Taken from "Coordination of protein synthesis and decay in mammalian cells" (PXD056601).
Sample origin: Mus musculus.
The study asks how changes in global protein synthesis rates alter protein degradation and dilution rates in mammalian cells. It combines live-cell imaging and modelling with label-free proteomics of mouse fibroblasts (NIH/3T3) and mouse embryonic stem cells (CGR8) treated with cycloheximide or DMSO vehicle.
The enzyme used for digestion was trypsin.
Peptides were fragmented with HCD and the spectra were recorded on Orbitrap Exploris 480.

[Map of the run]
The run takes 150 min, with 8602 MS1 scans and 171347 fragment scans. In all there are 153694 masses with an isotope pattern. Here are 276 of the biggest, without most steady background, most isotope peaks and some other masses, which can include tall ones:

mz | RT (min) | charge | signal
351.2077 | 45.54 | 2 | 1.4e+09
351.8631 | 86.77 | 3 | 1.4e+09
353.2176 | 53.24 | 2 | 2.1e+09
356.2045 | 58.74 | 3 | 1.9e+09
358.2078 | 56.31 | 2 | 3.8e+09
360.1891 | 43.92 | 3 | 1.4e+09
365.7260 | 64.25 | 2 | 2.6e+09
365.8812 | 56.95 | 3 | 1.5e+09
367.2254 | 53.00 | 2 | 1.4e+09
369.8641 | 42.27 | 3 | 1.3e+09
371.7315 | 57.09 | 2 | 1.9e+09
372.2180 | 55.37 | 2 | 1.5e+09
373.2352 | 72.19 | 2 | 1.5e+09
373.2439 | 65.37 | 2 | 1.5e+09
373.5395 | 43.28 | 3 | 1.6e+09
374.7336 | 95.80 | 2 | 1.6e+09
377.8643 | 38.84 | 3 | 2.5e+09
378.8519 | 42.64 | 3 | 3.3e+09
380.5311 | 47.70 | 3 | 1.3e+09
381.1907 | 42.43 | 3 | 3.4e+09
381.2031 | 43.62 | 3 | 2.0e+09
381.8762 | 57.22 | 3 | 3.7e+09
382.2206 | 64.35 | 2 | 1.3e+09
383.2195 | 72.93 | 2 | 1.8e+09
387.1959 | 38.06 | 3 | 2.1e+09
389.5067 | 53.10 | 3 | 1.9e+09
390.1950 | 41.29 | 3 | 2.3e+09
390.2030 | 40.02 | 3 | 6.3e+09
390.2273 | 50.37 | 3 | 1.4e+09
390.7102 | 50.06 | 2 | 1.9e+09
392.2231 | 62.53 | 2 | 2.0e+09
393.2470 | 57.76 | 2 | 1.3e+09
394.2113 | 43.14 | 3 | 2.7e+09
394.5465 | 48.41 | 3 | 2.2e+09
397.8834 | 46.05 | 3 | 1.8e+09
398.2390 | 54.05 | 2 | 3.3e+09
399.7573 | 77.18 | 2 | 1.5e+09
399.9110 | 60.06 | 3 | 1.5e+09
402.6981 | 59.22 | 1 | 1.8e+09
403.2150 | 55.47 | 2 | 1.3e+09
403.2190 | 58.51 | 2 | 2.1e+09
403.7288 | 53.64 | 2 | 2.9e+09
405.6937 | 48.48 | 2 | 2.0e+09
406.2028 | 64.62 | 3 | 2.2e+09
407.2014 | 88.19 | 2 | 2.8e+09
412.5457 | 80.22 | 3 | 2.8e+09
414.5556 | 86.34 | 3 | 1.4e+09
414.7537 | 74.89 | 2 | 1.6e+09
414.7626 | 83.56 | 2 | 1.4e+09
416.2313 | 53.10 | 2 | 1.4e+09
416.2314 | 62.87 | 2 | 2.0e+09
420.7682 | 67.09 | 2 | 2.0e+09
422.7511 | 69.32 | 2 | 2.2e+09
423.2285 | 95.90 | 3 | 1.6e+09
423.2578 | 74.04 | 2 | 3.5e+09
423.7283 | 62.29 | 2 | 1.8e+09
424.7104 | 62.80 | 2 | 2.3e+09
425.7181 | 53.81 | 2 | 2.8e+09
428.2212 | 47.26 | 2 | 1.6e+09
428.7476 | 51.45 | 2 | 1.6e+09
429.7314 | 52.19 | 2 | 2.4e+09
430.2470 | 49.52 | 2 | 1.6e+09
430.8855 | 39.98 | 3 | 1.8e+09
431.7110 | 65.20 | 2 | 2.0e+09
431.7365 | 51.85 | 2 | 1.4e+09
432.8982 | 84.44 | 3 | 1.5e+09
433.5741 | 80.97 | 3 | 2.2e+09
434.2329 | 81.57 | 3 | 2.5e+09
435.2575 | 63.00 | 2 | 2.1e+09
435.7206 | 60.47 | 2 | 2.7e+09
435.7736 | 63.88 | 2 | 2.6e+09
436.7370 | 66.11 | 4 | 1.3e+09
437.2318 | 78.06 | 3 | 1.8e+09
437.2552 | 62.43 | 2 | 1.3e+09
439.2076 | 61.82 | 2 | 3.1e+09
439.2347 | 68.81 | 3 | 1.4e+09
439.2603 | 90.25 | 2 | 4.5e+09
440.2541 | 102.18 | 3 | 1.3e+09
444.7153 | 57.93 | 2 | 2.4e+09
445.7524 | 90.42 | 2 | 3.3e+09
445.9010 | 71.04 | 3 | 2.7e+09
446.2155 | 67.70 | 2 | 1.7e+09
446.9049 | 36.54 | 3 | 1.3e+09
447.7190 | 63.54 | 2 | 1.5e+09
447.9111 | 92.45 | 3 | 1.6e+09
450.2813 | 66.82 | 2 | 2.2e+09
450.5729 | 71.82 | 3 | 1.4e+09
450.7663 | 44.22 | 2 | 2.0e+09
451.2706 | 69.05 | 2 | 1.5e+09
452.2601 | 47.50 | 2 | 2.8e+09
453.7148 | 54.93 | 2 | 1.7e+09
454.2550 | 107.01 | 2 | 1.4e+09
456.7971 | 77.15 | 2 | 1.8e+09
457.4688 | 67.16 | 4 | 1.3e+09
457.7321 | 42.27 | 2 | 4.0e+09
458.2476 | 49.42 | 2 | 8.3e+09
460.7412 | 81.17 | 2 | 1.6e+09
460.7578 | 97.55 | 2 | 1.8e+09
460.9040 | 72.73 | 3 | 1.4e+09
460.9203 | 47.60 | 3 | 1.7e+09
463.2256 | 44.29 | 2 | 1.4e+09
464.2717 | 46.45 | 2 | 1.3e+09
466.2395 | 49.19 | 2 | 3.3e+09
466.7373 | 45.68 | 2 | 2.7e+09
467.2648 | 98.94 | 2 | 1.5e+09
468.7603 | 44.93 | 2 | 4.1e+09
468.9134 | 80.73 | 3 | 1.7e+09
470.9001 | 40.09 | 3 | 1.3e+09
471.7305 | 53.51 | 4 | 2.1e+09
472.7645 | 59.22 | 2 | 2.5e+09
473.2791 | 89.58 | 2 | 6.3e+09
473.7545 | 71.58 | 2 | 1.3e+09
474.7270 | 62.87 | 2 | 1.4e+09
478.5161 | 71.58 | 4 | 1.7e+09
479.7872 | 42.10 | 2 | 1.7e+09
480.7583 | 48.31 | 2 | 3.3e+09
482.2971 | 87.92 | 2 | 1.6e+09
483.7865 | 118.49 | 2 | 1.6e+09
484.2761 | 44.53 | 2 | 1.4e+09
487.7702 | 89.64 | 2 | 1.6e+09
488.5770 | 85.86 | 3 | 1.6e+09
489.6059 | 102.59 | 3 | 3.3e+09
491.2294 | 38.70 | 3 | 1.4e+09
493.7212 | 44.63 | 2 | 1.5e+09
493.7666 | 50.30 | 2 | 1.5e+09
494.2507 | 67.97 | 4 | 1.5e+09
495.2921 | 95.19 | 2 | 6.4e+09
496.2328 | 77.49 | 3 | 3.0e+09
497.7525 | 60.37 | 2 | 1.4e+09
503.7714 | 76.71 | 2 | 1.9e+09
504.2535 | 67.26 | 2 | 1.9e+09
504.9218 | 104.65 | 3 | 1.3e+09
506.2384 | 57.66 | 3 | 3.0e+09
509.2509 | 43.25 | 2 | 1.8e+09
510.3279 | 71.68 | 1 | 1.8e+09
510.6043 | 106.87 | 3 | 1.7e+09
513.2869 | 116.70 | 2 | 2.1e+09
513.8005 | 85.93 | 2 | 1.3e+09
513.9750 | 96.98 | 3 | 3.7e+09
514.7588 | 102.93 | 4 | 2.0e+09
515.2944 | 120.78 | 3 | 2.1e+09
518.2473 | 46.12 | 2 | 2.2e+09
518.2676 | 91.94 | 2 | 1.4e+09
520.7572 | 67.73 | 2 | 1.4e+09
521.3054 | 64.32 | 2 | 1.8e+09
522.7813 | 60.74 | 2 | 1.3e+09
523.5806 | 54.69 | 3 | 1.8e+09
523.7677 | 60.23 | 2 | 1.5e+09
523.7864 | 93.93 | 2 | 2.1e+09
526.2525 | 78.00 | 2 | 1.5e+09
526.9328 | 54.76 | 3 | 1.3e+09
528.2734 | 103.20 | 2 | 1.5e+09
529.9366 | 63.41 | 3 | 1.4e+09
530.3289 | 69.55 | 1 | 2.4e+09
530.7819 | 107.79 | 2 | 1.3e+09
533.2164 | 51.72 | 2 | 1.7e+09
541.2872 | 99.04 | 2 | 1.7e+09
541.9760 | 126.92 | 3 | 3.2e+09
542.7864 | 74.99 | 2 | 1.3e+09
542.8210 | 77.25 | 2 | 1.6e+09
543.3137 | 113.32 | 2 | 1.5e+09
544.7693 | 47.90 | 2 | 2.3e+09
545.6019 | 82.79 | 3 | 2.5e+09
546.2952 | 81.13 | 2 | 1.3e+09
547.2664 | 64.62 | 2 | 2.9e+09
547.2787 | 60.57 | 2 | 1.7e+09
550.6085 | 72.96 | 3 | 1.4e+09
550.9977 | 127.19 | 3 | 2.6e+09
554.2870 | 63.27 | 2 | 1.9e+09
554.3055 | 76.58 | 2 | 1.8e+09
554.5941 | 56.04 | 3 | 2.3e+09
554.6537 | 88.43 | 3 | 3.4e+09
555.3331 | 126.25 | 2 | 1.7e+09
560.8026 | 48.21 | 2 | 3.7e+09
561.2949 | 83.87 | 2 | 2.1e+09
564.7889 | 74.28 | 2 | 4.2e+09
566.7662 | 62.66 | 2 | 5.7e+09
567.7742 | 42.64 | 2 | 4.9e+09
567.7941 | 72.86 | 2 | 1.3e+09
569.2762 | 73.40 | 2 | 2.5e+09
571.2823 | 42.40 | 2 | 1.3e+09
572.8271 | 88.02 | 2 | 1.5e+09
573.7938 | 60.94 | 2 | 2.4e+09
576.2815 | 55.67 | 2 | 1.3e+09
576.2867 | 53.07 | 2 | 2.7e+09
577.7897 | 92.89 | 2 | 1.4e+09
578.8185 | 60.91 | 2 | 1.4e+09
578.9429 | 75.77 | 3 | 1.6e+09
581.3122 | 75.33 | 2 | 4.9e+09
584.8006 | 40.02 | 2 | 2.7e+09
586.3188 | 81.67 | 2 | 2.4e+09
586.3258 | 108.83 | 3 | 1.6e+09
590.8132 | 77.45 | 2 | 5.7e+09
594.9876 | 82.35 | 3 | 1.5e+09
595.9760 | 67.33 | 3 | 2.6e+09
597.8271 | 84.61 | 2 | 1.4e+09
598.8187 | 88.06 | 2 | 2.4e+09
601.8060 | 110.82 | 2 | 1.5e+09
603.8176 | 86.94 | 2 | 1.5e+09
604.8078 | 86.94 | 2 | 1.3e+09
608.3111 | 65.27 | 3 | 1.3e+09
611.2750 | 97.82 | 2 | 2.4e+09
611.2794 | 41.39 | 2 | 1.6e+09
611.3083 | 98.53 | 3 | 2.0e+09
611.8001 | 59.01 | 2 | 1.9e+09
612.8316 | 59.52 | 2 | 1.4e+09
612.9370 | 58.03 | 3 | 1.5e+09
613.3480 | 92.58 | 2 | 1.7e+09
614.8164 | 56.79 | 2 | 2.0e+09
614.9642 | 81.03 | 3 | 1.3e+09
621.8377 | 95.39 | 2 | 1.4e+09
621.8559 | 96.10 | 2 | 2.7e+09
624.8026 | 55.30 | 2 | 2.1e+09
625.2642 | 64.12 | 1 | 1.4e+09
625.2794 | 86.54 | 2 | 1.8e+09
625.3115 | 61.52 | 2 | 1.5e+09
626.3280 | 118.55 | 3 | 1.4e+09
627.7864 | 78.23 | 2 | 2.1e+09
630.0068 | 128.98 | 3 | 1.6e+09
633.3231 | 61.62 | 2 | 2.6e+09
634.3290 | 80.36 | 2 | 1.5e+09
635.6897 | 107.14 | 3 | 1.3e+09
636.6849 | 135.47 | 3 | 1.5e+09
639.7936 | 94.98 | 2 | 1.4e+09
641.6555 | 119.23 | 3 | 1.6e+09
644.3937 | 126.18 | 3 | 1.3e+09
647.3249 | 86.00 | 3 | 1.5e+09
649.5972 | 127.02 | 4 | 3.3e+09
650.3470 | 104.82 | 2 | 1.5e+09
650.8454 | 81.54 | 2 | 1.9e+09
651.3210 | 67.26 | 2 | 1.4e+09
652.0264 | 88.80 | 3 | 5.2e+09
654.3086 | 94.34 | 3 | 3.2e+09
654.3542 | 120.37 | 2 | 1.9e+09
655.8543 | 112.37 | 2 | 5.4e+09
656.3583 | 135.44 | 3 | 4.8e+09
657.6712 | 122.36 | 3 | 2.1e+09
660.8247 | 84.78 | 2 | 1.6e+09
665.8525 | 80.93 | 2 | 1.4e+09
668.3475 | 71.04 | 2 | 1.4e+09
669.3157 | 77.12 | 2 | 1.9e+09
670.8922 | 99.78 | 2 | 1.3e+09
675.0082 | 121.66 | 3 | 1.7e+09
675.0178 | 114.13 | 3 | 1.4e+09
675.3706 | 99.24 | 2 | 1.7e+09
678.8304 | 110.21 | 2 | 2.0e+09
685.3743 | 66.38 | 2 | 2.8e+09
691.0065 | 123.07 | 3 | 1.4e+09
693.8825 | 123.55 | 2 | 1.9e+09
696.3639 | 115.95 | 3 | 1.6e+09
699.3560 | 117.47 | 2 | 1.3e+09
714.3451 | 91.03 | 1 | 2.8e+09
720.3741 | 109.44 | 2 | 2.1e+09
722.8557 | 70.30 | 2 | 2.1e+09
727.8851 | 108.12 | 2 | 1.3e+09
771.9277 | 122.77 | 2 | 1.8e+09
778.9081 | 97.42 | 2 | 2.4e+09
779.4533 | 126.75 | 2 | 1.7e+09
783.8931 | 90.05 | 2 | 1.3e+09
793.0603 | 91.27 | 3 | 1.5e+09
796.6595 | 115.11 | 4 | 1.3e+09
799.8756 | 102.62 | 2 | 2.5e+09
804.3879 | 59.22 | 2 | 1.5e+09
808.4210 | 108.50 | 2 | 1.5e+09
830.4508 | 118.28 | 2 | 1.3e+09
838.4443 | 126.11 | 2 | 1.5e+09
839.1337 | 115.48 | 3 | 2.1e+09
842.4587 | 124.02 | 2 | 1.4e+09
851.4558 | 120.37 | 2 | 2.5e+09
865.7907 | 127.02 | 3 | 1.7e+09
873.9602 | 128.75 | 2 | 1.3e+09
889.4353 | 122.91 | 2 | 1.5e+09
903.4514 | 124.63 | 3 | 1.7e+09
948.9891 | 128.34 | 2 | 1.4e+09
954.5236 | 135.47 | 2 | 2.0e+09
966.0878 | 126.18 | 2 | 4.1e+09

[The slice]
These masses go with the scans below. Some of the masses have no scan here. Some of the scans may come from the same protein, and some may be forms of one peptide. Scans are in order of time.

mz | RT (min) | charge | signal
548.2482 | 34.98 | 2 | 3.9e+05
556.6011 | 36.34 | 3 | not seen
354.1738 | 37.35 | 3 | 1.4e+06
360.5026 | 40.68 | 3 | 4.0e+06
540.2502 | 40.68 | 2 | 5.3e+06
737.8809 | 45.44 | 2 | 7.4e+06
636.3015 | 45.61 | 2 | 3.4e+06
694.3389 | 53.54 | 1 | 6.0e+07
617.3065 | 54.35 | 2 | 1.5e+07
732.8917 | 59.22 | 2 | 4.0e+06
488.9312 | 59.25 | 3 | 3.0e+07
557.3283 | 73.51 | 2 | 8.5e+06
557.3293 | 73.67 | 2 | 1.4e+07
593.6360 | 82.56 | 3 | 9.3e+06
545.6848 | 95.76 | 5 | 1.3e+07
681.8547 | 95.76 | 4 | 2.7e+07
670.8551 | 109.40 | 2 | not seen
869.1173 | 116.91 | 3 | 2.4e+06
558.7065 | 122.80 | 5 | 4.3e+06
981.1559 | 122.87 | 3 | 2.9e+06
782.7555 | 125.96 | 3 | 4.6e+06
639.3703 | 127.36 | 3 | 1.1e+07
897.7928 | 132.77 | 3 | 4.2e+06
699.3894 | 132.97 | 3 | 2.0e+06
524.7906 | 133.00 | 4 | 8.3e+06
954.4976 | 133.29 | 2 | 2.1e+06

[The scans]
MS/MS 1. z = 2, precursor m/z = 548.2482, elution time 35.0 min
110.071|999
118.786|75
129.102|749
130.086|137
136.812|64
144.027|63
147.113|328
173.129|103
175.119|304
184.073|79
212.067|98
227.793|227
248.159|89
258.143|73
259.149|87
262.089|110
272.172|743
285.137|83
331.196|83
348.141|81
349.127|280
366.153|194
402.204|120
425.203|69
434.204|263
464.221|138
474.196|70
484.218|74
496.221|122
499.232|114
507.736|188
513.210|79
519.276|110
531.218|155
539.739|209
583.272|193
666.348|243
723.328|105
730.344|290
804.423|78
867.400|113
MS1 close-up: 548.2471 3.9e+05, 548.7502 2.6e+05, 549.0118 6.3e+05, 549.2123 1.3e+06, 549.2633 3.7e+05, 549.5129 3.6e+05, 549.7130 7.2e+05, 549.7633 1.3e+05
Peptide matches:
  NNHFSTM(ox)TK	high
Protein: Ubiquitin carboxyl-terminal hydrolase MINDY-1 (Mindy1, Q76LS9) (or a close relative)
Fragment matches: 110.071 = H immonium, 129.102 = y1-H2O, 147.113 = y1, 730.344 = y6, 349.127 = b3-NH3, 434.204 = y7 2+, 666.348 = y6-CH4SO, 539.739 = p-NH3 2+, 366.153 = b3, 583.272 = y5, 130.086 = y1-NH3, 402.204 = y7-CH4SO 2+, 867.400 = y7, 519.276 = y5-CH4SO, 212.067 = b2-NH3, 248.159 = y2, 331.196 = y3-CH4SO, 348.141 = b3-H2O, 425.203 = y7-H2O 2+

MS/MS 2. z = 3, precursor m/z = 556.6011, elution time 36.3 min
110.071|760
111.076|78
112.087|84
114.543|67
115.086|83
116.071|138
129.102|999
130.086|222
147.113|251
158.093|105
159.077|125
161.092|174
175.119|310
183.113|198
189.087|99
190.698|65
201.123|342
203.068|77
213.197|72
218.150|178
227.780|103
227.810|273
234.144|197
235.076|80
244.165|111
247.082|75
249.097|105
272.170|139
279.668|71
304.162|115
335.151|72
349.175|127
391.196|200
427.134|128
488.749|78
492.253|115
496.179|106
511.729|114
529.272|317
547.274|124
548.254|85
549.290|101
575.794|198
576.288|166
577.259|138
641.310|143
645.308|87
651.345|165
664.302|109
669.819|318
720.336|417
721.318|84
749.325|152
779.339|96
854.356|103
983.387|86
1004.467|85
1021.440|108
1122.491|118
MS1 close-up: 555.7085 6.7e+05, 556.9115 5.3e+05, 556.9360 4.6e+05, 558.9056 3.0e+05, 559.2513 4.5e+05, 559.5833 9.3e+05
Peptide matches:
  EVTGMSSSKREEEAK	high
Protein: Translation initiation factor eIF2B subunit delta (Eif2b4, Q61749)
Fragment matches: 129.102 = y1-H2O, 720.336 = y13 2+, 201.123 = a2, 669.819 = y12 2+, 147.113 = y1, 130.086 = y1-NH3, 575.794 = y10 2+, 218.150 = y2, 641.310 = y11 2+, 779.339 = b8, 112.087 = R-NH3 immonium, 488.749 = y8 2+

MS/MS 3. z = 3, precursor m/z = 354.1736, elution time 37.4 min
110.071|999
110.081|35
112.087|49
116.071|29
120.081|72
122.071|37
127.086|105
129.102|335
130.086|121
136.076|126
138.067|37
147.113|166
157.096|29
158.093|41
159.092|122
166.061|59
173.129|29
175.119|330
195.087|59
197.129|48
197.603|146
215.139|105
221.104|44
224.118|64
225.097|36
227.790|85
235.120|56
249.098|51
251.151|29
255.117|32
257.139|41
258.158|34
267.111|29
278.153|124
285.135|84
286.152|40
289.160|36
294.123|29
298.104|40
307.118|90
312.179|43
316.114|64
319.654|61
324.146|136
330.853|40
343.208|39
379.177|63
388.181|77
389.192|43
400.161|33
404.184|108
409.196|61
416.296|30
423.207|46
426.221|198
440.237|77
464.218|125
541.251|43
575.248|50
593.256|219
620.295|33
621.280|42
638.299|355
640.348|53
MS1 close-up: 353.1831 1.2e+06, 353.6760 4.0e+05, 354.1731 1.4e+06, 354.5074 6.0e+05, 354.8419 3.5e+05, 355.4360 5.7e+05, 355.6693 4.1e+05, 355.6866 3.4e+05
Peptide matches:
  VWHPDHNR	high
Protein: DnaJ homolog subfamily C member 22 (Dnajc22, Q8CHS2)
Fragment matches: 110.071 = H immonium, 638.299 = y5, 175.119 = y1, 426.221 = y3, 324.146 = int WH, 159.092 = W immonium, 388.181 = y6 2+, 379.177 = y6-H2O 2+, 319.654 = y5 2+, 409.196 = y3-NH3, 235.120 = int HP, 112.087 = R-NH3 immonium, 423.207 = b3, 541.251 = y4, 621.280 = y5-NH3, 158.093 = y1-NH3, 286.152 = b2, 289.160 = y2, 258.158 = a2, 620.295 = y5-H2O

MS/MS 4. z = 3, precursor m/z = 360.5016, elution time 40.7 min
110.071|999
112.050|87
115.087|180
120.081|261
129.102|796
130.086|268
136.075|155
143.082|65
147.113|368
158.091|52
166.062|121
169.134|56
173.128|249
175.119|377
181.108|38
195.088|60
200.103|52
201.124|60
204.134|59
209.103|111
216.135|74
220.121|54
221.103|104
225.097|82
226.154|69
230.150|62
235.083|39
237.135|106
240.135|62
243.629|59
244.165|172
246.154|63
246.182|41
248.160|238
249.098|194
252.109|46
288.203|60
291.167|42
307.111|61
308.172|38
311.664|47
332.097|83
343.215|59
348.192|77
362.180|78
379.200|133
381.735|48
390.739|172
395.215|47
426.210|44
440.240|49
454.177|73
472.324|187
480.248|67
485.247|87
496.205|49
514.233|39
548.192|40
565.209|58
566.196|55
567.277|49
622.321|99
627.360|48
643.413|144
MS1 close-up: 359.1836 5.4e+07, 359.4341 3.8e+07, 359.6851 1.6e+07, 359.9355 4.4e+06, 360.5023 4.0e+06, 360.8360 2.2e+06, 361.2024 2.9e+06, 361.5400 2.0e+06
Compared with scan 1, the neutral mass is about 16.00 Da lighter. The peaks in common include scan 1's y1 and y2. Moved by the same mass, divided by the ion's charge: that scan's y5 to 567.277, y7 2+ to 426.210.
Peptide matches:
  NNHFSTMTK	high
Protein: Ubiquitin carboxyl-terminal hydrolase MINDY-1 (Mindy1, Q76LS9) (or a close relative)
Fragment matches: 110.071 = H immonium, 129.102 = y1-H2O, 147.113 = y1, 130.086 = y1-NH3, 120.081 = F immonium, 248.160 = y2, 379.200 = y3, 480.248 = y4, 230.150 = y2-H2O, 567.277 = y5, 426.210 = y7 2+

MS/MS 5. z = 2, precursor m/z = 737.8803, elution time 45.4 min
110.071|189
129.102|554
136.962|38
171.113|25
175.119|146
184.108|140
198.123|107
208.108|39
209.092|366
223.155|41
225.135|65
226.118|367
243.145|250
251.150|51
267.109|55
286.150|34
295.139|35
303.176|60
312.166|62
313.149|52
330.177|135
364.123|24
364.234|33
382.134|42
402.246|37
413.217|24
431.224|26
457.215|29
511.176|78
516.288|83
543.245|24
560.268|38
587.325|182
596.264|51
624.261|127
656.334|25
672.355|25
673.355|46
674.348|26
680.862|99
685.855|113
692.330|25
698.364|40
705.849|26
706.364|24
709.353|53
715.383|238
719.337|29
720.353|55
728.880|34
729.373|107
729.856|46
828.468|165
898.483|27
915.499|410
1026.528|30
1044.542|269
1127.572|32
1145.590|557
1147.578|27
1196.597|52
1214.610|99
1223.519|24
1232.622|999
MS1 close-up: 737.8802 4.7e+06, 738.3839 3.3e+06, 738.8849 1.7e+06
Peptide matches:
  NKSTESLQANVQR	high
Protein: Large ribosomal subunit protein eL13 (Rpl13, P47963)
Fragment matches: 1232.622 = y11, 1145.590 = y10, 915.499 = y8, 226.118 = b2-NH3, 1044.542 = y9, 243.145 = b2, 715.383 = y6, 587.325 = y5, 828.468 = y7, 175.119 = y1, 330.177 = b3, 729.373 = p-NH3 2+, 680.862 = y12 2+, 1214.610 = y11-H2O, 516.288 = y4, 225.135 = b2-H2O, 312.166 = b3-H2O, 303.176 = y2, 313.149 = b3-NH3, 698.364 = y6-NH3, 560.268 = b5, 402.246 = y3, 728.880 = p-H2O 2+, 286.150 = y2-NH3, 1127.572 = y10-H2O, 1026.528 = y9-H2O, 431.224 = b4, 672.355 = y12-NH3 2+, 413.217 = b4-H2O, 543.245 = b5-NH3

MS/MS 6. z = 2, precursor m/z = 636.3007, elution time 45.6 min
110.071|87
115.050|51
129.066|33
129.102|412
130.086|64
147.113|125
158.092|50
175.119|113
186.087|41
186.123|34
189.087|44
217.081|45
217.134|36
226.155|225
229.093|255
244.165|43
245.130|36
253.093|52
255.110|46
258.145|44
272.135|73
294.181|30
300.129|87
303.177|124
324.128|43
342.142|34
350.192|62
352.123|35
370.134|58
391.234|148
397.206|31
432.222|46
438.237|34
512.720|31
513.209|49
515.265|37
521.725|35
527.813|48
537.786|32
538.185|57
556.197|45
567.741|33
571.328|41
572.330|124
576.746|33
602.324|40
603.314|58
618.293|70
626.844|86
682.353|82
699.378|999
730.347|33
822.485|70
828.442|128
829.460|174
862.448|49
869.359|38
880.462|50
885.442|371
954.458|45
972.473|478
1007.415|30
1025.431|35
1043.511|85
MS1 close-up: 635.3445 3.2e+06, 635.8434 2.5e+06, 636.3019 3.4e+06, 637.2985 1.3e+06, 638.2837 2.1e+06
Peptide matches:
  GGNASGEPGLEQR	high
Protein: Lysine-specific demethylase 3B (Kdm3b, Q6ZPY7)
Fragment matches: 699.378 = y6, 972.473 = y9, 885.442 = y8, 229.093 = b3, 303.177 = y2, 175.119 = y1, 300.129 = b4, 1043.511 = y10, 682.353 = y6-NH3, 272.135 = a4, 350.192 = y6 2+, 370.134 = b5-NH3, 115.050 = b2, 158.092 = y1-NH3, 432.222 = y3, 556.197 = b7-NH3, 954.458 = y9-H2O, 186.087 = int NA, 602.324 = y5, 397.206 = int EPGL

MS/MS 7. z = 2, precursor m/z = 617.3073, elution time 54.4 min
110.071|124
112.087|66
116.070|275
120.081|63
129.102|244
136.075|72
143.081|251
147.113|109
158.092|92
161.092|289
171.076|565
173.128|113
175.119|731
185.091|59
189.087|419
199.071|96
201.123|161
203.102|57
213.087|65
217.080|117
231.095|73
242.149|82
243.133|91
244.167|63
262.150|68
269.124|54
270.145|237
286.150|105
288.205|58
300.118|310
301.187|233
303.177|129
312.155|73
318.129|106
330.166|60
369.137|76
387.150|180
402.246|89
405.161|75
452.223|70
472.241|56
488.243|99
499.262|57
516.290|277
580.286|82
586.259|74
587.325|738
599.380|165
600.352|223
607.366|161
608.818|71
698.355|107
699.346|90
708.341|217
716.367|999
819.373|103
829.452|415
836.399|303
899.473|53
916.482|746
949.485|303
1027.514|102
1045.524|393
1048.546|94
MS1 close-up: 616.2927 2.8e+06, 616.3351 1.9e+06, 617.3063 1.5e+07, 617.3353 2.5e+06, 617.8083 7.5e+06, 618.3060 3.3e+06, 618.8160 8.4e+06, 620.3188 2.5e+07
Against scan 5, the neutral mass is about 241.15 Da lighter. Shared peaks include scan 5's y1, y2, y3, y4 and y5.
Peptide matches:
  STESLQ(deam)ANVQR	high
Protein: Large ribosomal subunit protein eL13 (Rpl13, P47963)
Fragment matches: 716.367 = y6, 916.482 = y8, 587.325 = y5, 175.119 = y1, 171.076 = b2-H2O, 189.087 = b2, 829.452 = y7, 1045.524 = y9, 300.118 = b3-H2O, 161.092 = a2, 516.290 = y4, 387.150 = b4-H2O, 201.123 = int SL, 303.177 = y2, 217.080 = int ES, 173.128 = int SL-CO, 318.129 = b3, 286.150 = y2-NH3, 1027.514 = y9-H2O, 199.071 = int ES-H2O, 158.092 = y1-NH3, 243.133 = int LQ(deam), 699.346 = y6-NH3, 402.246 = y3, 405.161 = b4, 312.155 = int ESL-H2O, 231.095 = int TE, 112.087 = R-NH3 immonium, 213.087 = int TE-H2O, 330.166 = int ESL, 499.262 = y4-NH3, 203.102 = int TE-CO

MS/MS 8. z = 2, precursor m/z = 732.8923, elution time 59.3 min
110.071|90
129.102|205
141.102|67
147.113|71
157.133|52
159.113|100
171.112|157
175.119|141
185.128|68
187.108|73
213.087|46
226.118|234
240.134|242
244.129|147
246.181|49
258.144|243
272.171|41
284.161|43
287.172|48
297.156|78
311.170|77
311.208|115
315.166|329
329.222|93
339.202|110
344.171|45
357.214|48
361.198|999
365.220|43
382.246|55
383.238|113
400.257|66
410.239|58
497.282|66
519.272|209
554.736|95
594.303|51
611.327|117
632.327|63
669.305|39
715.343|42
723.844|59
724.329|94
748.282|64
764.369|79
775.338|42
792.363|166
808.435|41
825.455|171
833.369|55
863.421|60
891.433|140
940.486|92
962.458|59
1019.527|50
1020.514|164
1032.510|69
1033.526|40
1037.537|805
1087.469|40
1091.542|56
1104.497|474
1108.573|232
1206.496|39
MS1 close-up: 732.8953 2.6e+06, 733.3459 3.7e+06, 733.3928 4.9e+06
Peptide matches:
  IGSVAPDTINNHVK	high
Protein: Nuclear receptor-binding protein (Nrbp1, Q99J45)
Fragment matches: 1037.537 = y9, 315.166 = int GSVA, 258.144 = b3, 240.134 = b3-H2O, 226.118 = int GSV-H2O, 1108.573 = y10, 519.272 = y9 2+, 129.102 = y1-H2O, 825.455 = y7, 1020.514 = y9-NH3, 171.112 = b2, 244.129 = int GSV, 611.327 = y5, 383.238 = y3, 339.202 = b4-H2O, 940.486 = y8, 110.071 = H immonium, 147.113 = y1, 497.282 = y4, 410.239 = b5-H2O, 1091.542 = y10-NH3, 594.303 = y5-NH3, 1019.527 = y9-H2O, 246.181 = y2, 357.214 = b4, 808.435 = y7-NH3

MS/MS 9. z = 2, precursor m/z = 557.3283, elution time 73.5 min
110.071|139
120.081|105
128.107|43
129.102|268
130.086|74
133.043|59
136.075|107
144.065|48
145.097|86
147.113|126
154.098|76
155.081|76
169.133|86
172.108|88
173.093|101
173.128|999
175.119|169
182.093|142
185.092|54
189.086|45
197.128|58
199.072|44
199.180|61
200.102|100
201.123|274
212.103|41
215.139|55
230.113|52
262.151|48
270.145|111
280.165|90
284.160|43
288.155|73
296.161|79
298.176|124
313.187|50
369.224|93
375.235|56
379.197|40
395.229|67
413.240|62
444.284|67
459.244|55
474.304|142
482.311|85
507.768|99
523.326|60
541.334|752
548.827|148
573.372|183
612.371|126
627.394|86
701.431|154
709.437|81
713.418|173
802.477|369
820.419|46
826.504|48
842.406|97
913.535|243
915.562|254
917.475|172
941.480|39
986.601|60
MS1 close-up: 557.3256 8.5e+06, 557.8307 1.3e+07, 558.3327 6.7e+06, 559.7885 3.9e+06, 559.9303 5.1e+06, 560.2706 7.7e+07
Peptide matches:
  TVSLTAPPTVK	high
Protein: Cystinosin (Ctns, P57757)
Fragment matches: 173.128 = a2, 541.334 = y5, 201.123 = b2, 129.102 = y1-H2O, 913.535 = y9, 713.418 = y7, 147.113 = y1, 612.371 = y6, 298.176 = y6-NH3 2+, 270.145 = b3-H2O, 173.093 = int TA, 145.097 = int TA-CO, 296.161 = int PPT, 155.081 = int TA-H2O, 130.086 = y1-NH3, 288.155 = b3, 395.229 = int PPTV, 444.284 = y4, 523.326 = y5-H2O, 197.128 = int LT-H2O, 215.139 = int LT, 826.504 = y8

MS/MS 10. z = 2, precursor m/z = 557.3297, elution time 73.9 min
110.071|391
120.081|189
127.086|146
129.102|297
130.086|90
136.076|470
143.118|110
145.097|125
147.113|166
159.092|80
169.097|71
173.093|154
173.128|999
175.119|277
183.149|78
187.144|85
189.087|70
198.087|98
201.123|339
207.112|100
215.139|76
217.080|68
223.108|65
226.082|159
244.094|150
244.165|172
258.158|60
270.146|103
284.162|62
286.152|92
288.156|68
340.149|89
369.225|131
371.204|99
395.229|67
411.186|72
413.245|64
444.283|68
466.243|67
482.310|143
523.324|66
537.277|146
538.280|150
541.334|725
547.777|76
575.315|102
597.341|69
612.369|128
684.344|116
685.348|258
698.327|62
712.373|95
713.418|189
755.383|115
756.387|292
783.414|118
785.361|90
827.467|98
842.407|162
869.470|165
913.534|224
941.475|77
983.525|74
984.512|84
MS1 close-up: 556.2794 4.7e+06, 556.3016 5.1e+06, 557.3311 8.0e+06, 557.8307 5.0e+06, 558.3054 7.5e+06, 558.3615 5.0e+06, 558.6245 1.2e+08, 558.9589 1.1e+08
The same precursor as scan 9 and at about the same time. The peaks in common include scan 9's b2, b3, y1, y4, y5, y6, y7 and y9.
Peptide matches:
  TVSLTAPPTVK	high
Protein: Cystinosin (Ctns, P57757)
Fragment matches: 173.128 = a2, 541.334 = y5, 201.123 = b2, 129.102 = y1-H2O, 913.534 = y9, 713.418 = y7, 147.113 = y1, 612.369 = y6, 270.146 = b3-H2O, 130.086 = y1-NH3, 288.156 = b3, 444.283 = y4, 395.229 = int PPTV, 523.324 = y5-H2O

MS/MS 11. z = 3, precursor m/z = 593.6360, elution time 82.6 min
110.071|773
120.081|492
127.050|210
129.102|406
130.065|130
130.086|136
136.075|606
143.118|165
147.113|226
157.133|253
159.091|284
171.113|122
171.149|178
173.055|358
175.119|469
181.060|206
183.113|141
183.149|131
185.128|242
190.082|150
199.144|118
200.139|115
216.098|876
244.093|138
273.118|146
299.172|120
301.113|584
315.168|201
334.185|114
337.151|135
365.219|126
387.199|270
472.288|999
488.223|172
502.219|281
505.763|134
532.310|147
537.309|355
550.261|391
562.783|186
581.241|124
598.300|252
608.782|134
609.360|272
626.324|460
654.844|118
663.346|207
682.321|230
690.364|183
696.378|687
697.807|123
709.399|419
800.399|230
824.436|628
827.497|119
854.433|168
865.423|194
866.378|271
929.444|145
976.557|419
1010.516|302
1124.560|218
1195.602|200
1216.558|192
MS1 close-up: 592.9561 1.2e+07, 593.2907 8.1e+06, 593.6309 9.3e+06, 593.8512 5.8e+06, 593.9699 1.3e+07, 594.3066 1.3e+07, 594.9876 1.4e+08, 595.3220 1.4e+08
Peptide matches:
  GDQVALANWQSHPSLR	high
Protein: Translation initiation factor eIF2B subunit delta (Eif2b4, Q61749)
Fragment matches: 472.288 = y4, 110.071 = H immonium, 696.378 = y6, 824.436 = y7, 301.113 = b3, 175.119 = y1, 173.055 = b2, 1010.516 = y8, 159.091 = W immonium, 598.300 = y10 2+, 1124.560 = y9, 1195.602 = y10, 562.783 = y9 2+, 690.364 = y12 2+, 273.118 = a3, 505.763 = y8 2+, 299.172 = int QVA, 654.844 = y11 2+
Likely co-fragmented peptide: SQVVFSAEEHIYPDR, 3+, precursor 592.96. Ions: 216.098 = b2, 315.168 = b3, 387.199 = y3, 550.261 = y4, 663.346 = y5, 800.399 = y6, 929.444 = y7, 1216.558 = y10

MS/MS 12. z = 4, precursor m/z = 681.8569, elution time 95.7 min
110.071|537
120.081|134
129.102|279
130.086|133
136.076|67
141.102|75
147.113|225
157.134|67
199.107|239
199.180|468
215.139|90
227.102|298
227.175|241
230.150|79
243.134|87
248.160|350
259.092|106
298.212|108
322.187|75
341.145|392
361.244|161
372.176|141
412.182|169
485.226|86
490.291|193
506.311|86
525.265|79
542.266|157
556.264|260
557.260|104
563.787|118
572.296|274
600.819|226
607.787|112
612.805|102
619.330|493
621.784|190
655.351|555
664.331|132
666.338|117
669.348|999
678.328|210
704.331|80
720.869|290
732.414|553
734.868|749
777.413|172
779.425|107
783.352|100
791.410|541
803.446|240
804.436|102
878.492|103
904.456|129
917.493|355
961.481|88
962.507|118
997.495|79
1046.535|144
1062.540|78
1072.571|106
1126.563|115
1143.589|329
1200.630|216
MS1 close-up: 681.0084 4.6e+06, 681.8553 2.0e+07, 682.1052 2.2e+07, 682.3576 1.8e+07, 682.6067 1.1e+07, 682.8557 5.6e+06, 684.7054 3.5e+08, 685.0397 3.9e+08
Peptide matches:
  LLAAHC(cam)IVGHQHMIPENALEEITK	high
Protein: Nuclear receptor-binding protein (Nrbp1, Q99J45)
Fragment matches: 669.348 = b12 2+, 734.868 = b13 2+, 732.414 = y6, 791.410 = b14 2+, 110.071 = H immonium, 619.330 = y5, 199.180 = a2, 341.145 = int PEN, 917.493 = y8, 248.160 = y2, 1143.589 = y10, 227.102 = int PE, 129.102 = y1-H2O, 572.296 = y10 2+, 227.175 = b2, 803.446 = y7, 199.107 = int PE-CO, 600.819 = b11 2+, 147.113 = y1, 1200.630 = b11, 490.291 = y4, 412.182 = int PENA, 361.244 = y3, 1046.535 = y9, 372.176 = int LEE, 130.086 = y1-NH3, 904.456 = b16 2+, 563.787 = y10-NH3 2+, 666.338 = b6, 1126.563 = y10-NH3, 298.212 = b3, 779.425 = b7, 259.092 = int EE, 1072.571 = b10, 878.492 = b8, 215.139 = int IT, 961.481 = b17 2+, 243.134 = int LE, 506.311 = b5, 525.265 = int PENAL, 230.150 = y2-H2O

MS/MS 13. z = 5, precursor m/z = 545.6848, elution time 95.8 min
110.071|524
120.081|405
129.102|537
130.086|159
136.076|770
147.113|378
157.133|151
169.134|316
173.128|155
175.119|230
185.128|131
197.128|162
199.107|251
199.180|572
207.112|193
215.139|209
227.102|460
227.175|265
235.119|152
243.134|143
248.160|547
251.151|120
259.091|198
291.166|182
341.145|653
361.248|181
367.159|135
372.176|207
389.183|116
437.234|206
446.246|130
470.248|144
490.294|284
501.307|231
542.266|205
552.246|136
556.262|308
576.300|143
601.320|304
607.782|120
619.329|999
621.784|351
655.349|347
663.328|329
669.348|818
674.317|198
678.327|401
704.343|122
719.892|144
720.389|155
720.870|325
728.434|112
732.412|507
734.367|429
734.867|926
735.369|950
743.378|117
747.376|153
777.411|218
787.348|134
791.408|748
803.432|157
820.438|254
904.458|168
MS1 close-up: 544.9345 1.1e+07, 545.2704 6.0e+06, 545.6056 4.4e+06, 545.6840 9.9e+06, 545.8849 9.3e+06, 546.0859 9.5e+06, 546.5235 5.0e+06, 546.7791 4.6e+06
Same neutral mass as scan 12, at another charge and at about the same time. The peaks in common include scan 12's b13 2+, b14 2+, b16 2+, y1, y2, y3, y5 and y6.
Peptide matches:
  LLAAHC(cam)IVGHQHMIPENALEEITK	fairly high
Protein: Nuclear receptor-binding protein (Nrbp1, Q99J45)
Fragment matches: 619.329 = y5, 735.369 = b13 2+ iso1, 734.867 = b13 2+, 669.348 = b12 2+, 791.408 = b14 2+, 341.145 = int PEN, 199.180 = a2, 248.160 = y2, 129.102 = y1-H2O, 110.071 = H immonium, 732.412 = y6, 147.113 = y1, 601.320 = y5-H2O, 227.175 = b2, 372.176 = int LEE, 361.248 = y3, 904.458 = b16 2+, 130.086 = y1-NH3
Likely co-fragmented peptide: YAPSGFYIASGDISGK, 3+, precursor 544.93. Ions: 291.166 = y3, 576.300 = y6, 663.328 = y7, 734.367 = y8

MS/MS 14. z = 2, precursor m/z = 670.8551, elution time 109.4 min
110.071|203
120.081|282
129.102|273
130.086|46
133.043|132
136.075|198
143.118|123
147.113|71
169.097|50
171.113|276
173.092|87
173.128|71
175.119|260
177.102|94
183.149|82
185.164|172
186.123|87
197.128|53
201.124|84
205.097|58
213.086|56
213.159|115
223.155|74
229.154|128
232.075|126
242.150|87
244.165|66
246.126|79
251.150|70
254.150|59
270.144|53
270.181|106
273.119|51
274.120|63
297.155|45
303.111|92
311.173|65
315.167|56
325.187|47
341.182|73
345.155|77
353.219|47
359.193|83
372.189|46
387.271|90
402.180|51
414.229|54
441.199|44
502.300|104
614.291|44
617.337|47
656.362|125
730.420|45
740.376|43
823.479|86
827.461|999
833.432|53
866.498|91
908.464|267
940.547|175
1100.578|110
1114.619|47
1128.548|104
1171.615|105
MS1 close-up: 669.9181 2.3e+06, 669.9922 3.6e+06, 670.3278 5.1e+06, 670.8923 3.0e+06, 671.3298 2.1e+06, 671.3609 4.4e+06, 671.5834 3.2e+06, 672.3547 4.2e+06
Peptide matches:
  IVGYPASFMSLR	fairly high
Protein: All trans-polyprenyl-diphosphate synthase PDSS2 (Pdss2, Q33DR3)
Fragment matches: 120.081 = F immonium, 908.464 = y8, 175.119 = y1, 136.075 = Y immonium, 185.164 = a2, 213.159 = b2, 270.181 = b3, 1128.548 = y10, 740.376 = y6

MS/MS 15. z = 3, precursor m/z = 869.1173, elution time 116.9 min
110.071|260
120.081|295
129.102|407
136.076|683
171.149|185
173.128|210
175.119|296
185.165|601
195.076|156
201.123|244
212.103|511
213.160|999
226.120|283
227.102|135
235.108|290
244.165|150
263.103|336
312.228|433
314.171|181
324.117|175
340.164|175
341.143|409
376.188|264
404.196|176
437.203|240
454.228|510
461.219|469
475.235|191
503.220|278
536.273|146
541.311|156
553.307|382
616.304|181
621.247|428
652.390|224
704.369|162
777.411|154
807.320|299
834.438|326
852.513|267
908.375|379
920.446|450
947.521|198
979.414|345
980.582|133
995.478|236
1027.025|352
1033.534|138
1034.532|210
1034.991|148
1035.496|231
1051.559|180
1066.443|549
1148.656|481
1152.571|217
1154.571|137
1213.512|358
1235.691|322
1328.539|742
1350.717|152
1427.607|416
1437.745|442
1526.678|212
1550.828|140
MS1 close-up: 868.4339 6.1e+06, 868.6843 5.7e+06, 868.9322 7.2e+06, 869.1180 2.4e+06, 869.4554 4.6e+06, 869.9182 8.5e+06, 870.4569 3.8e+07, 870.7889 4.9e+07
Peptide matches:
  NPELVPQNYISDSPAQSIVQHLR	high
Protein: von Willebrand factor A domain-containing protein 8 (Vwa8, Q8CC88)
Fragment matches: 136.076 = Y immonium, 212.103 = b2, 454.228 = b4, 1148.656 = y10, 1437.745 = y13, 341.143 = b3, 553.307 = b5, 1027.025 = y18 2+, 1235.691 = y11, 175.119 = y1, 852.513 = y7, 110.071 = H immonium, 437.203 = b4-NH3, 652.390 = y5, 324.117 = b3-NH3, 340.164 = int PQN, 195.076 = b2-NH3, 1350.717 = y12, 536.273 = b5-NH3, 1550.828 = y14
Likely co-fragmented peptide: LVVVDFSATWC(cam)GPC(cam)K, 2+, precursor 869.92. Ions: 213.160 = b2, 312.228 = b3, 404.196 = y3, 461.219 = y4, 621.247 = y5, 908.375 = y7, 979.414 = y8, 1066.443 = y9, 1213.512 = y10, 1328.539 = y11, 1427.607 = y12, 1526.678 = y13

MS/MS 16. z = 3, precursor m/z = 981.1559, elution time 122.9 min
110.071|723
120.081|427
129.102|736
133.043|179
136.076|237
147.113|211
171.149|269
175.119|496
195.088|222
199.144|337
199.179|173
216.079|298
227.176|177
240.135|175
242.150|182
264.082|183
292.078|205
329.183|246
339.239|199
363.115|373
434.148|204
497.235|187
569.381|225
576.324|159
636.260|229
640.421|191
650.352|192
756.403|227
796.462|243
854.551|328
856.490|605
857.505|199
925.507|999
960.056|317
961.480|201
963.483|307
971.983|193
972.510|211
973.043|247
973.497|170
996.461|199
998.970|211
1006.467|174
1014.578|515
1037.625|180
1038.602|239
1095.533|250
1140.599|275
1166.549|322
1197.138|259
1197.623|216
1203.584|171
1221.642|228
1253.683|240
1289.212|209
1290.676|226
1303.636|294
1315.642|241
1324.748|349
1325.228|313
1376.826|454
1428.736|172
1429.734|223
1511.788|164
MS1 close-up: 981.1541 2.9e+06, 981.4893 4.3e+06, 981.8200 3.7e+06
Peptide matches:
  VVIFTANSLGGSESYLHAVQSNVDMFR	fairly high
Protein: Ubiquitin-conjugating enzyme E2 variant 3 (Uevld, Q3U1V6)
Fragment matches: 110.071 = H immonium, 175.119 = y1, 120.081 = F immonium, 199.144 = b2, 1166.549 = y10, 1303.636 = y11, 171.149 = a2, 1095.533 = y9, 1315.642 = y24 2+, 136.076 = Y immonium, 998.970 = y18 2+, 996.461 = y8, 973.497 = b19 2+

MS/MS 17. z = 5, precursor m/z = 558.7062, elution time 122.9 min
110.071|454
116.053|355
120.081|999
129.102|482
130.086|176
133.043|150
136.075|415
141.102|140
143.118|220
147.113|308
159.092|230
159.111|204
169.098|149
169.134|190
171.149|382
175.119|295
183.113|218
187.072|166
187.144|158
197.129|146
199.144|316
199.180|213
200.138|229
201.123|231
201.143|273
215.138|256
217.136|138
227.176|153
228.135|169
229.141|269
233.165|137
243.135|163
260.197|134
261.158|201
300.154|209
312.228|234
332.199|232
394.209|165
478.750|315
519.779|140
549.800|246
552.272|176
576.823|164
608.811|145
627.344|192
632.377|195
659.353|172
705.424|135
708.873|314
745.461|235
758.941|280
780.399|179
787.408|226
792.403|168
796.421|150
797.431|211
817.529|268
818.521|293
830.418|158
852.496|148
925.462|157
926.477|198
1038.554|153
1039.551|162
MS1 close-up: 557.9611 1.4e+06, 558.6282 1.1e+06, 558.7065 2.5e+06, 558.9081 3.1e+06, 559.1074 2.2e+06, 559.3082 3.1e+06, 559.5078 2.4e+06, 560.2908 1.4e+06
Peptide matches:
  VVLMQC(cam)NIESVEEGVKHHLTLLLK	fairly high
Protein: Nuclear receptor-binding protein (Nrbp1, Q99J45)
Fragment matches: 129.102 = y1-H2O, 110.071 = H immonium, 171.149 = a2, 199.144 = b2, 147.113 = y1, 758.941 = y13 2+, 312.228 = b3, 130.086 = y1-NH3, 187.144 = y3 2+, 133.043 = C(cam) immonium, 260.197 = y2

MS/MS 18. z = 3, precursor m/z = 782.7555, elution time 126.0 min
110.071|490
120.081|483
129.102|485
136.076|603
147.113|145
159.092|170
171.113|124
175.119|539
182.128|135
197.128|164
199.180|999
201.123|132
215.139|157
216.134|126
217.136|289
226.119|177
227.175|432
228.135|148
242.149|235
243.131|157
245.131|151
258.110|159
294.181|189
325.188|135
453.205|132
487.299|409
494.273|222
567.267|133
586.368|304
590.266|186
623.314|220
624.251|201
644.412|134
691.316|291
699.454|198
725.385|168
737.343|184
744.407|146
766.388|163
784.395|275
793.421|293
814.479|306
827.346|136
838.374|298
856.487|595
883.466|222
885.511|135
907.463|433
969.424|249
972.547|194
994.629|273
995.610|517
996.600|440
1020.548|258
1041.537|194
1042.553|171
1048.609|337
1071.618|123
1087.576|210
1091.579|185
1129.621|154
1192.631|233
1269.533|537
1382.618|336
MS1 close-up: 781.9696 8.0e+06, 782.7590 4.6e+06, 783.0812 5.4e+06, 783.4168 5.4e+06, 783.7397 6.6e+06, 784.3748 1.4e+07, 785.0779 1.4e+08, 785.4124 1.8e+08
Peptide matches:
  FHLADSLVTGITALNGIEGVYR	high
Protein: Anaphase-promoting complex subunit 5 (Anapc5, Q8BTZ4)
Fragment matches: 136.076 = Y immonium, 175.119 = y1, 110.071 = H immonium, 120.081 = F immonium, 907.463 = y8, 793.421 = y7, 784.395 = b7, 1020.548 = y9, 1192.631 = y11, 494.273 = y4, 883.466 = b8, 623.314 = y5, 1041.537 = b10, 1091.579 = y10, 766.388 = b7-H2O
Likely co-fragmented peptide: MLPTIIADNAGYDSADLVAQLR, 3+, precursor 783.07. Ions: 245.131 = b2, 487.299 = y4, 586.368 = y5, 699.454 = y6, 814.479 = y7, 885.511 = y8, 972.547 = y9, 1087.576 = y10

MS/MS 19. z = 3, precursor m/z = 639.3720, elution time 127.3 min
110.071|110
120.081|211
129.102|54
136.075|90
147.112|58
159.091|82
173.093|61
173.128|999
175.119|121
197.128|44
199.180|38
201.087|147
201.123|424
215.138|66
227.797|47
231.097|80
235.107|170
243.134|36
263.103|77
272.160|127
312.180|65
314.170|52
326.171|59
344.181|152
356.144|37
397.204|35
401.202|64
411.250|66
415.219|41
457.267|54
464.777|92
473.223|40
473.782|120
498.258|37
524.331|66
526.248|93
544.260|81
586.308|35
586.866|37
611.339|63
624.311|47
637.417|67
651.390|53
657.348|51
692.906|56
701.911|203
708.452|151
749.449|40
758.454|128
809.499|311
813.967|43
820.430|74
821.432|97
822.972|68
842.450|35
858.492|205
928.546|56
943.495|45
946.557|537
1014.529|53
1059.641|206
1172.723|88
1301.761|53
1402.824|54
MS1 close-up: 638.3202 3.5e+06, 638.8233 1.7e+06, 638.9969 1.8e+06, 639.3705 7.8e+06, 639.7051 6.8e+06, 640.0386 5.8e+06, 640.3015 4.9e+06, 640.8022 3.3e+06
Peptide matches:
  SLAEITELIHTALLVHR	high
Protein: All trans-polyprenyl-diphosphate synthase PDSS2 (Pdss2, Q33DR3)
Fragment matches: 173.128 = a2, 946.557 = y8, 201.123 = b2, 809.499 = y7, 1059.641 = y9, 858.492 = y15 2+, 701.911 = y12 2+, 344.181 = int EIT, 708.452 = y6, 201.087 = int AE, 758.454 = y13 2+, 272.160 = b3, 175.119 = y1, 473.782 = y8 2+, 110.071 = H immonium, 464.777 = y8-H2O 2+, 1172.723 = y10, 231.097 = int TE, 822.972 = y14 2+, 637.417 = y5, 215.138 = int IT, 411.250 = y3, 524.331 = y4, 312.180 = y2, 401.202 = b4, 173.093 = int TA, 326.171 = int EIT-H2O, 692.906 = y12-H2O 2+, 928.546 = y8-H2O, 457.267 = int ITEL, 1402.824 = y12, 1301.761 = y11, 651.390 = y11 2+, 314.170 = int LAE, 197.128 = int IT-H2O, 813.967 = y14-H2O 2+, 415.219 = int AEIT, 473.223 = int EITE, 749.449 = y13-H2O 2+, 586.866 = y10 2+, 243.134 = int EI

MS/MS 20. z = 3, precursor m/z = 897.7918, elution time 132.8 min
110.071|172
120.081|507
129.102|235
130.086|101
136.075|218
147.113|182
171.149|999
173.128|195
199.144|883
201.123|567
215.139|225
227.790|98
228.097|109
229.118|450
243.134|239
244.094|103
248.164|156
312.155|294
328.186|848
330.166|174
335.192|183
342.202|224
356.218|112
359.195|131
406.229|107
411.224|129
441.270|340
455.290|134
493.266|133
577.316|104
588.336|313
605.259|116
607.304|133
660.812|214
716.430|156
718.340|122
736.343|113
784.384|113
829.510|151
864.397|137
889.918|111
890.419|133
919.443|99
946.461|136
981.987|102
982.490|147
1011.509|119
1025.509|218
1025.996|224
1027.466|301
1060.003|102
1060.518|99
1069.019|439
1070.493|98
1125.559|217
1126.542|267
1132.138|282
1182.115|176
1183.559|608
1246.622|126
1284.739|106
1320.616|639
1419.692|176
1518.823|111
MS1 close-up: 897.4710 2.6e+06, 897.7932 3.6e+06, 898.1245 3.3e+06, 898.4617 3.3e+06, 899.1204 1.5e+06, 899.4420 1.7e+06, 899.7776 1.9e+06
Peptide matches:
  VVELLSSALMDLVHGVYQENSASTK picked at isotope +1	high
Protein: All trans-polyprenyl-diphosphate synthase PDSS2 (Pdss2, Q33DR3)
Fragment matches: 171.149 = a2, 199.144 = b2, 328.186 = b3, 1320.616 = y12, 1183.559 = y11, 201.123 = int LS, 229.118 = int VE, 1069.019 = y20 2+, 441.270 = b4, 1027.466 = y9, 1126.542 = y10, 243.134 = int EL, 129.102 = y1-H2O, 215.139 = int EL-CO, 342.202 = int VEL, 1025.509 = y19 2+, 136.075 = Y immonium, 1125.559 = y21 2+, 660.812 = y12 2+, 173.128 = int LS-CO, 335.192 = y3, 147.113 = y1, 1182.115 = y22 2+, 1419.692 = y13, 110.071 = H immonium, 248.164 = y2, 982.490 = y18 2+ iso1, 864.397 = y8, 946.461 = y17 2+, 493.266 = y5, 890.419 = y16 2+ iso1, 607.304 = y6, 359.195 = int LSSA, 1246.622 = y23 2+, 718.340 = y7-H2O, 736.343 = y7, 356.218 = int ELL, 889.918 = y16 2+, 406.229 = y4, 244.094 = int EN, 981.987 = y18 2+, 1060.003 = y20-H2O 2+, 130.086 = y1-NH3, 1060.518 = y20-NH3 2+

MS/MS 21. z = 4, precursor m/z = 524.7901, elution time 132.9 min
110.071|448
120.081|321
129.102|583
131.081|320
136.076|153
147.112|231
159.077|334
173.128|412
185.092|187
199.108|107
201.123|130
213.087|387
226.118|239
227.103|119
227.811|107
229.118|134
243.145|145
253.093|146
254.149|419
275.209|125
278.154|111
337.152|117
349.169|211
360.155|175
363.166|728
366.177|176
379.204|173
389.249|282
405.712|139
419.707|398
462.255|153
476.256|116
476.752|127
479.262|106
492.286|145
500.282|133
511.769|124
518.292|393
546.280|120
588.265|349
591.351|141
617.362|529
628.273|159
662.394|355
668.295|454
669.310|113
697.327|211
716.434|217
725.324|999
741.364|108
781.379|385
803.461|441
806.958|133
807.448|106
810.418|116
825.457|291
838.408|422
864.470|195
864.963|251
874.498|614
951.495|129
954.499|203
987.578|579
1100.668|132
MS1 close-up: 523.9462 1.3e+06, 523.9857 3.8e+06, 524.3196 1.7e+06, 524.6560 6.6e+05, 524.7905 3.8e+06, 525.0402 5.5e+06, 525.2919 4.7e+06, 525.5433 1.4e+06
Peptide matches:
  ASLPDFLDHIIASVVENKK	high
Protein: Lysine-specific demethylase 3B (Kdm3b, Q6ZPY7)
Fragment matches: 725.324 = int PDFLDH, 874.498 = y8, 129.102 = y1-H2O, 987.578 = y9, 617.362 = y5, 110.071 = H immonium, 803.461 = y7, 254.149 = b3-H2O, 518.292 = y4, 588.265 = int PDFLD, 159.077 = b2, 120.081 = F immonium, 131.081 = a2, 389.249 = y3, 147.112 = y1, 716.434 = y6, 864.470 = y15 2+, 366.177 = int LDH, 360.155 = int PDF, 500.282 = y4-H2O, 806.958 = y14 2+, 1100.668 = y10, 275.209 = y2, 546.280 = b10-H2O 2+, 479.262 = int LDHI

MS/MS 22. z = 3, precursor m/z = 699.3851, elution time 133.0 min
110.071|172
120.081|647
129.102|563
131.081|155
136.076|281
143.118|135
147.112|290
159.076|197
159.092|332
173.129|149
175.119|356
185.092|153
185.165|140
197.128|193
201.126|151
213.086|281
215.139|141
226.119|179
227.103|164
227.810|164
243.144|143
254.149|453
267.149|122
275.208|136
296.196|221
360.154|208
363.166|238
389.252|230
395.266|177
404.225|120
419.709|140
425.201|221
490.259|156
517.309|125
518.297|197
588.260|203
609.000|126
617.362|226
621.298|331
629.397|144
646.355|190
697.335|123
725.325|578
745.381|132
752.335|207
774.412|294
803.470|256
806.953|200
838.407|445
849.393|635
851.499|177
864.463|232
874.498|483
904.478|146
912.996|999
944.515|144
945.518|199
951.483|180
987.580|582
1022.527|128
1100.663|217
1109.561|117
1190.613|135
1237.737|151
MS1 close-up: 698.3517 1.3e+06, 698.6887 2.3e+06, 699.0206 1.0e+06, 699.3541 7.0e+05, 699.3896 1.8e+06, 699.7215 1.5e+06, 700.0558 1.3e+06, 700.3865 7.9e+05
The same neutral mass as scan 21, at another charge and at about the same time. Shared peaks include that scan's y4, y5, y7, y8, y9, y10, y14 2+ and y15 2+.
Peptide matches:
  ASLPDFLDHIIASVVENKK	high
Protein: Lysine-specific demethylase 3B (Kdm3b, Q6ZPY7)
Fragment matches: 912.996 = y16 2+, 120.081 = F immonium, 987.580 = y9, 725.325 = int PDFLDH, 129.102 = y1-H2O, 874.498 = y8, 254.149 = b3-H2O, 147.112 = y1, 803.470 = y7, 864.463 = y15 2+, 389.252 = y3, 617.362 = y5, 1100.663 = y10, 360.154 = int PDF, 806.953 = y14 2+, 159.076 = b2, 518.297 = y4, 110.071 = H immonium, 131.081 = a2, 1237.737 = y11, 904.478 = y16-NH3 2+, 275.208 = y2, 609.000 = y16 3+, 1109.561 = b10

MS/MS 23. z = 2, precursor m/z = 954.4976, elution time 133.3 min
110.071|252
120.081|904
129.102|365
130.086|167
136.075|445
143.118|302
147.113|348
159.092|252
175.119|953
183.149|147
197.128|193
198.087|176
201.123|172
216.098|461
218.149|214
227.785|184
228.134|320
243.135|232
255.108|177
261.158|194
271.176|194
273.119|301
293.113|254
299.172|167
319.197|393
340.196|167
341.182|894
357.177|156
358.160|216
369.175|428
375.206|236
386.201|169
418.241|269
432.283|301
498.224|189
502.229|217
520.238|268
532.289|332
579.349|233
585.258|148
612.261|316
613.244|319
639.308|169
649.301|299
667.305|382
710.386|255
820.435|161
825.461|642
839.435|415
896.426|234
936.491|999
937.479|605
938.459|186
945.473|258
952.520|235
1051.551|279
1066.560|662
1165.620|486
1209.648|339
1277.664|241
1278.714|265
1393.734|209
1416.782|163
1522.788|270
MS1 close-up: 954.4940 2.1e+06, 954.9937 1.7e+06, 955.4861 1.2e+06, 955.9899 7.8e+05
Peptide matches:
  QSGIEDLVNIEMFLTAK	fairly high
Protein: E3 ubiquitin-protein transferase MAEA (Maea, Q4VC33)
Fragment matches: 120.081 = F immonium, 1066.560 = y9, 1165.620 = y10, 216.098 = b2, 369.175 = b4-NH3, 839.435 = y7, 319.197 = y3, 129.102 = y1-H2O, 147.113 = y1, 228.134 = int NI, 613.244 = b6-NH3, 612.261 = b6-H2O, 273.119 = b3, 432.283 = y4, 1051.551 = b10-H2O, 1522.788 = y13, 1278.714 = y11, 945.473 = p-H2O 2+, 710.386 = y6, 952.520 = y8, 579.349 = y5, 243.135 = int IE, 358.160 = int IED, 218.149 = y2, 1393.734 = y12, 261.158 = int FL, 498.224 = b5-NH3, 938.459 = b9-H2O, 255.108 = b3-H2O, 198.087 = b2-H2O, 201.123 = y2-NH3, 386.201 = b4, 130.086 = y1-NH3, 357.177 = int NIE

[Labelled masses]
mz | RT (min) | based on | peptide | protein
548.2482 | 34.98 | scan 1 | NNHFSTM(ox)TK | Mindy1 (or a close relative)
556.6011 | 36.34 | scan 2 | EVTGMSSSKREEEAK | Eif2b4
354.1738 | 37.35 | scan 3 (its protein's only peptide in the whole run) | VWHPDHNR | Dnajc22 (rests on one peptide)
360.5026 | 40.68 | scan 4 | NNHFSTMTK | Mindy1 (or a close relative)
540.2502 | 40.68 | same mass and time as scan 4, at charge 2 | NNHFSTMTK | Mindy1 (or a close relative)
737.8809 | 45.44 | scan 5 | NKSTESLQANVQR | Rpl13
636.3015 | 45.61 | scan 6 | GGNASGEPGLEQR | Kdm3b
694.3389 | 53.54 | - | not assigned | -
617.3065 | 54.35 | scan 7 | STESLQ(deam)ANVQR | Rpl13
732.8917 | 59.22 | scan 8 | IGSVAPDTINNHVK | Nrbp1
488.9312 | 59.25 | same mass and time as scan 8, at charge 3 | IGSVAPDTINNHVK | Nrbp1
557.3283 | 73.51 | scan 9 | TVSLTAPPTVK | Ctns
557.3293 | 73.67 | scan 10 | TVSLTAPPTVK | Ctns
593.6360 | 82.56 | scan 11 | GDQVALANWQSHPSLR | Eif2b4
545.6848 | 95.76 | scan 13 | LLAAHC(cam)IVGHQHMIPENALEEITK | Nrbp1
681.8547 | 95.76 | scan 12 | LLAAHC(cam)IVGHQHMIPENALEEITK | Nrbp1
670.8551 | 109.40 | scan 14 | IVGYPASFMSLR | Pdss2
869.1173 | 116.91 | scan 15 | NPELVPQNYISDSPAQSIVQHLR | Vwa8
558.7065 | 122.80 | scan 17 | VVLMQC(cam)NIESVEEGVKHHLTLLLK | Nrbp1
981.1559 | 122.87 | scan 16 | VVIFTANSLGGSESYLHAVQSNVDMFR | Uevld
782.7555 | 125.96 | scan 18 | FHLADSLVTGITALNGIEGVYR | Anapc5
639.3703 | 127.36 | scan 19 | SLAEITELIHTALLVHR | Pdss2
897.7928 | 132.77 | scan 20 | VVELLSSALMDLVHGVYQENSASTK picked at isotope +1 | Pdss2
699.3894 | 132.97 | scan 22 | ASLPDFLDHIIASVVENKK | Kdm3b
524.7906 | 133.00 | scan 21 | ASLPDFLDHIIASVVENKK | Kdm3b
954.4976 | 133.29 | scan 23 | QSGIEDLVNIEMFLTAK | Maea

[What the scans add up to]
- Scans 2 and 11: 2 peptides of Translation initiation factor eIF2B subunit delta (Eif2b4, Q61749). These scans cover residues 284-298 and 469-484 of its 524 residues.
- Scans 5 and 7: 2 peptides of Large ribosomal subunit protein eL13 (Rpl13, P47963). These scans cover residues 104-116 of its 211 residues.
- Scans 6, 21 and 22: 2 peptides of Lysine-specific demethylase 3B (Kdm3b, Q6ZPY7). These scans cover residues 327-339 and 1331-1349 of its 1762 residues.
- Scans 8, 12, 13 and 17: 3 peptides of Nuclear receptor-binding protein (Nrbp1, Q99J45). These scans cover residues 218-231, 335-358 and 444-467 of its 535 residues.
- Scans 14, 19 and 20: 3 peptides of All trans-polyprenyl-diphosphate synthase PDSS2 (Pdss2, Q33DR3). These scans cover residues 60-71, 148-164 and 212-236 of its 401 residues.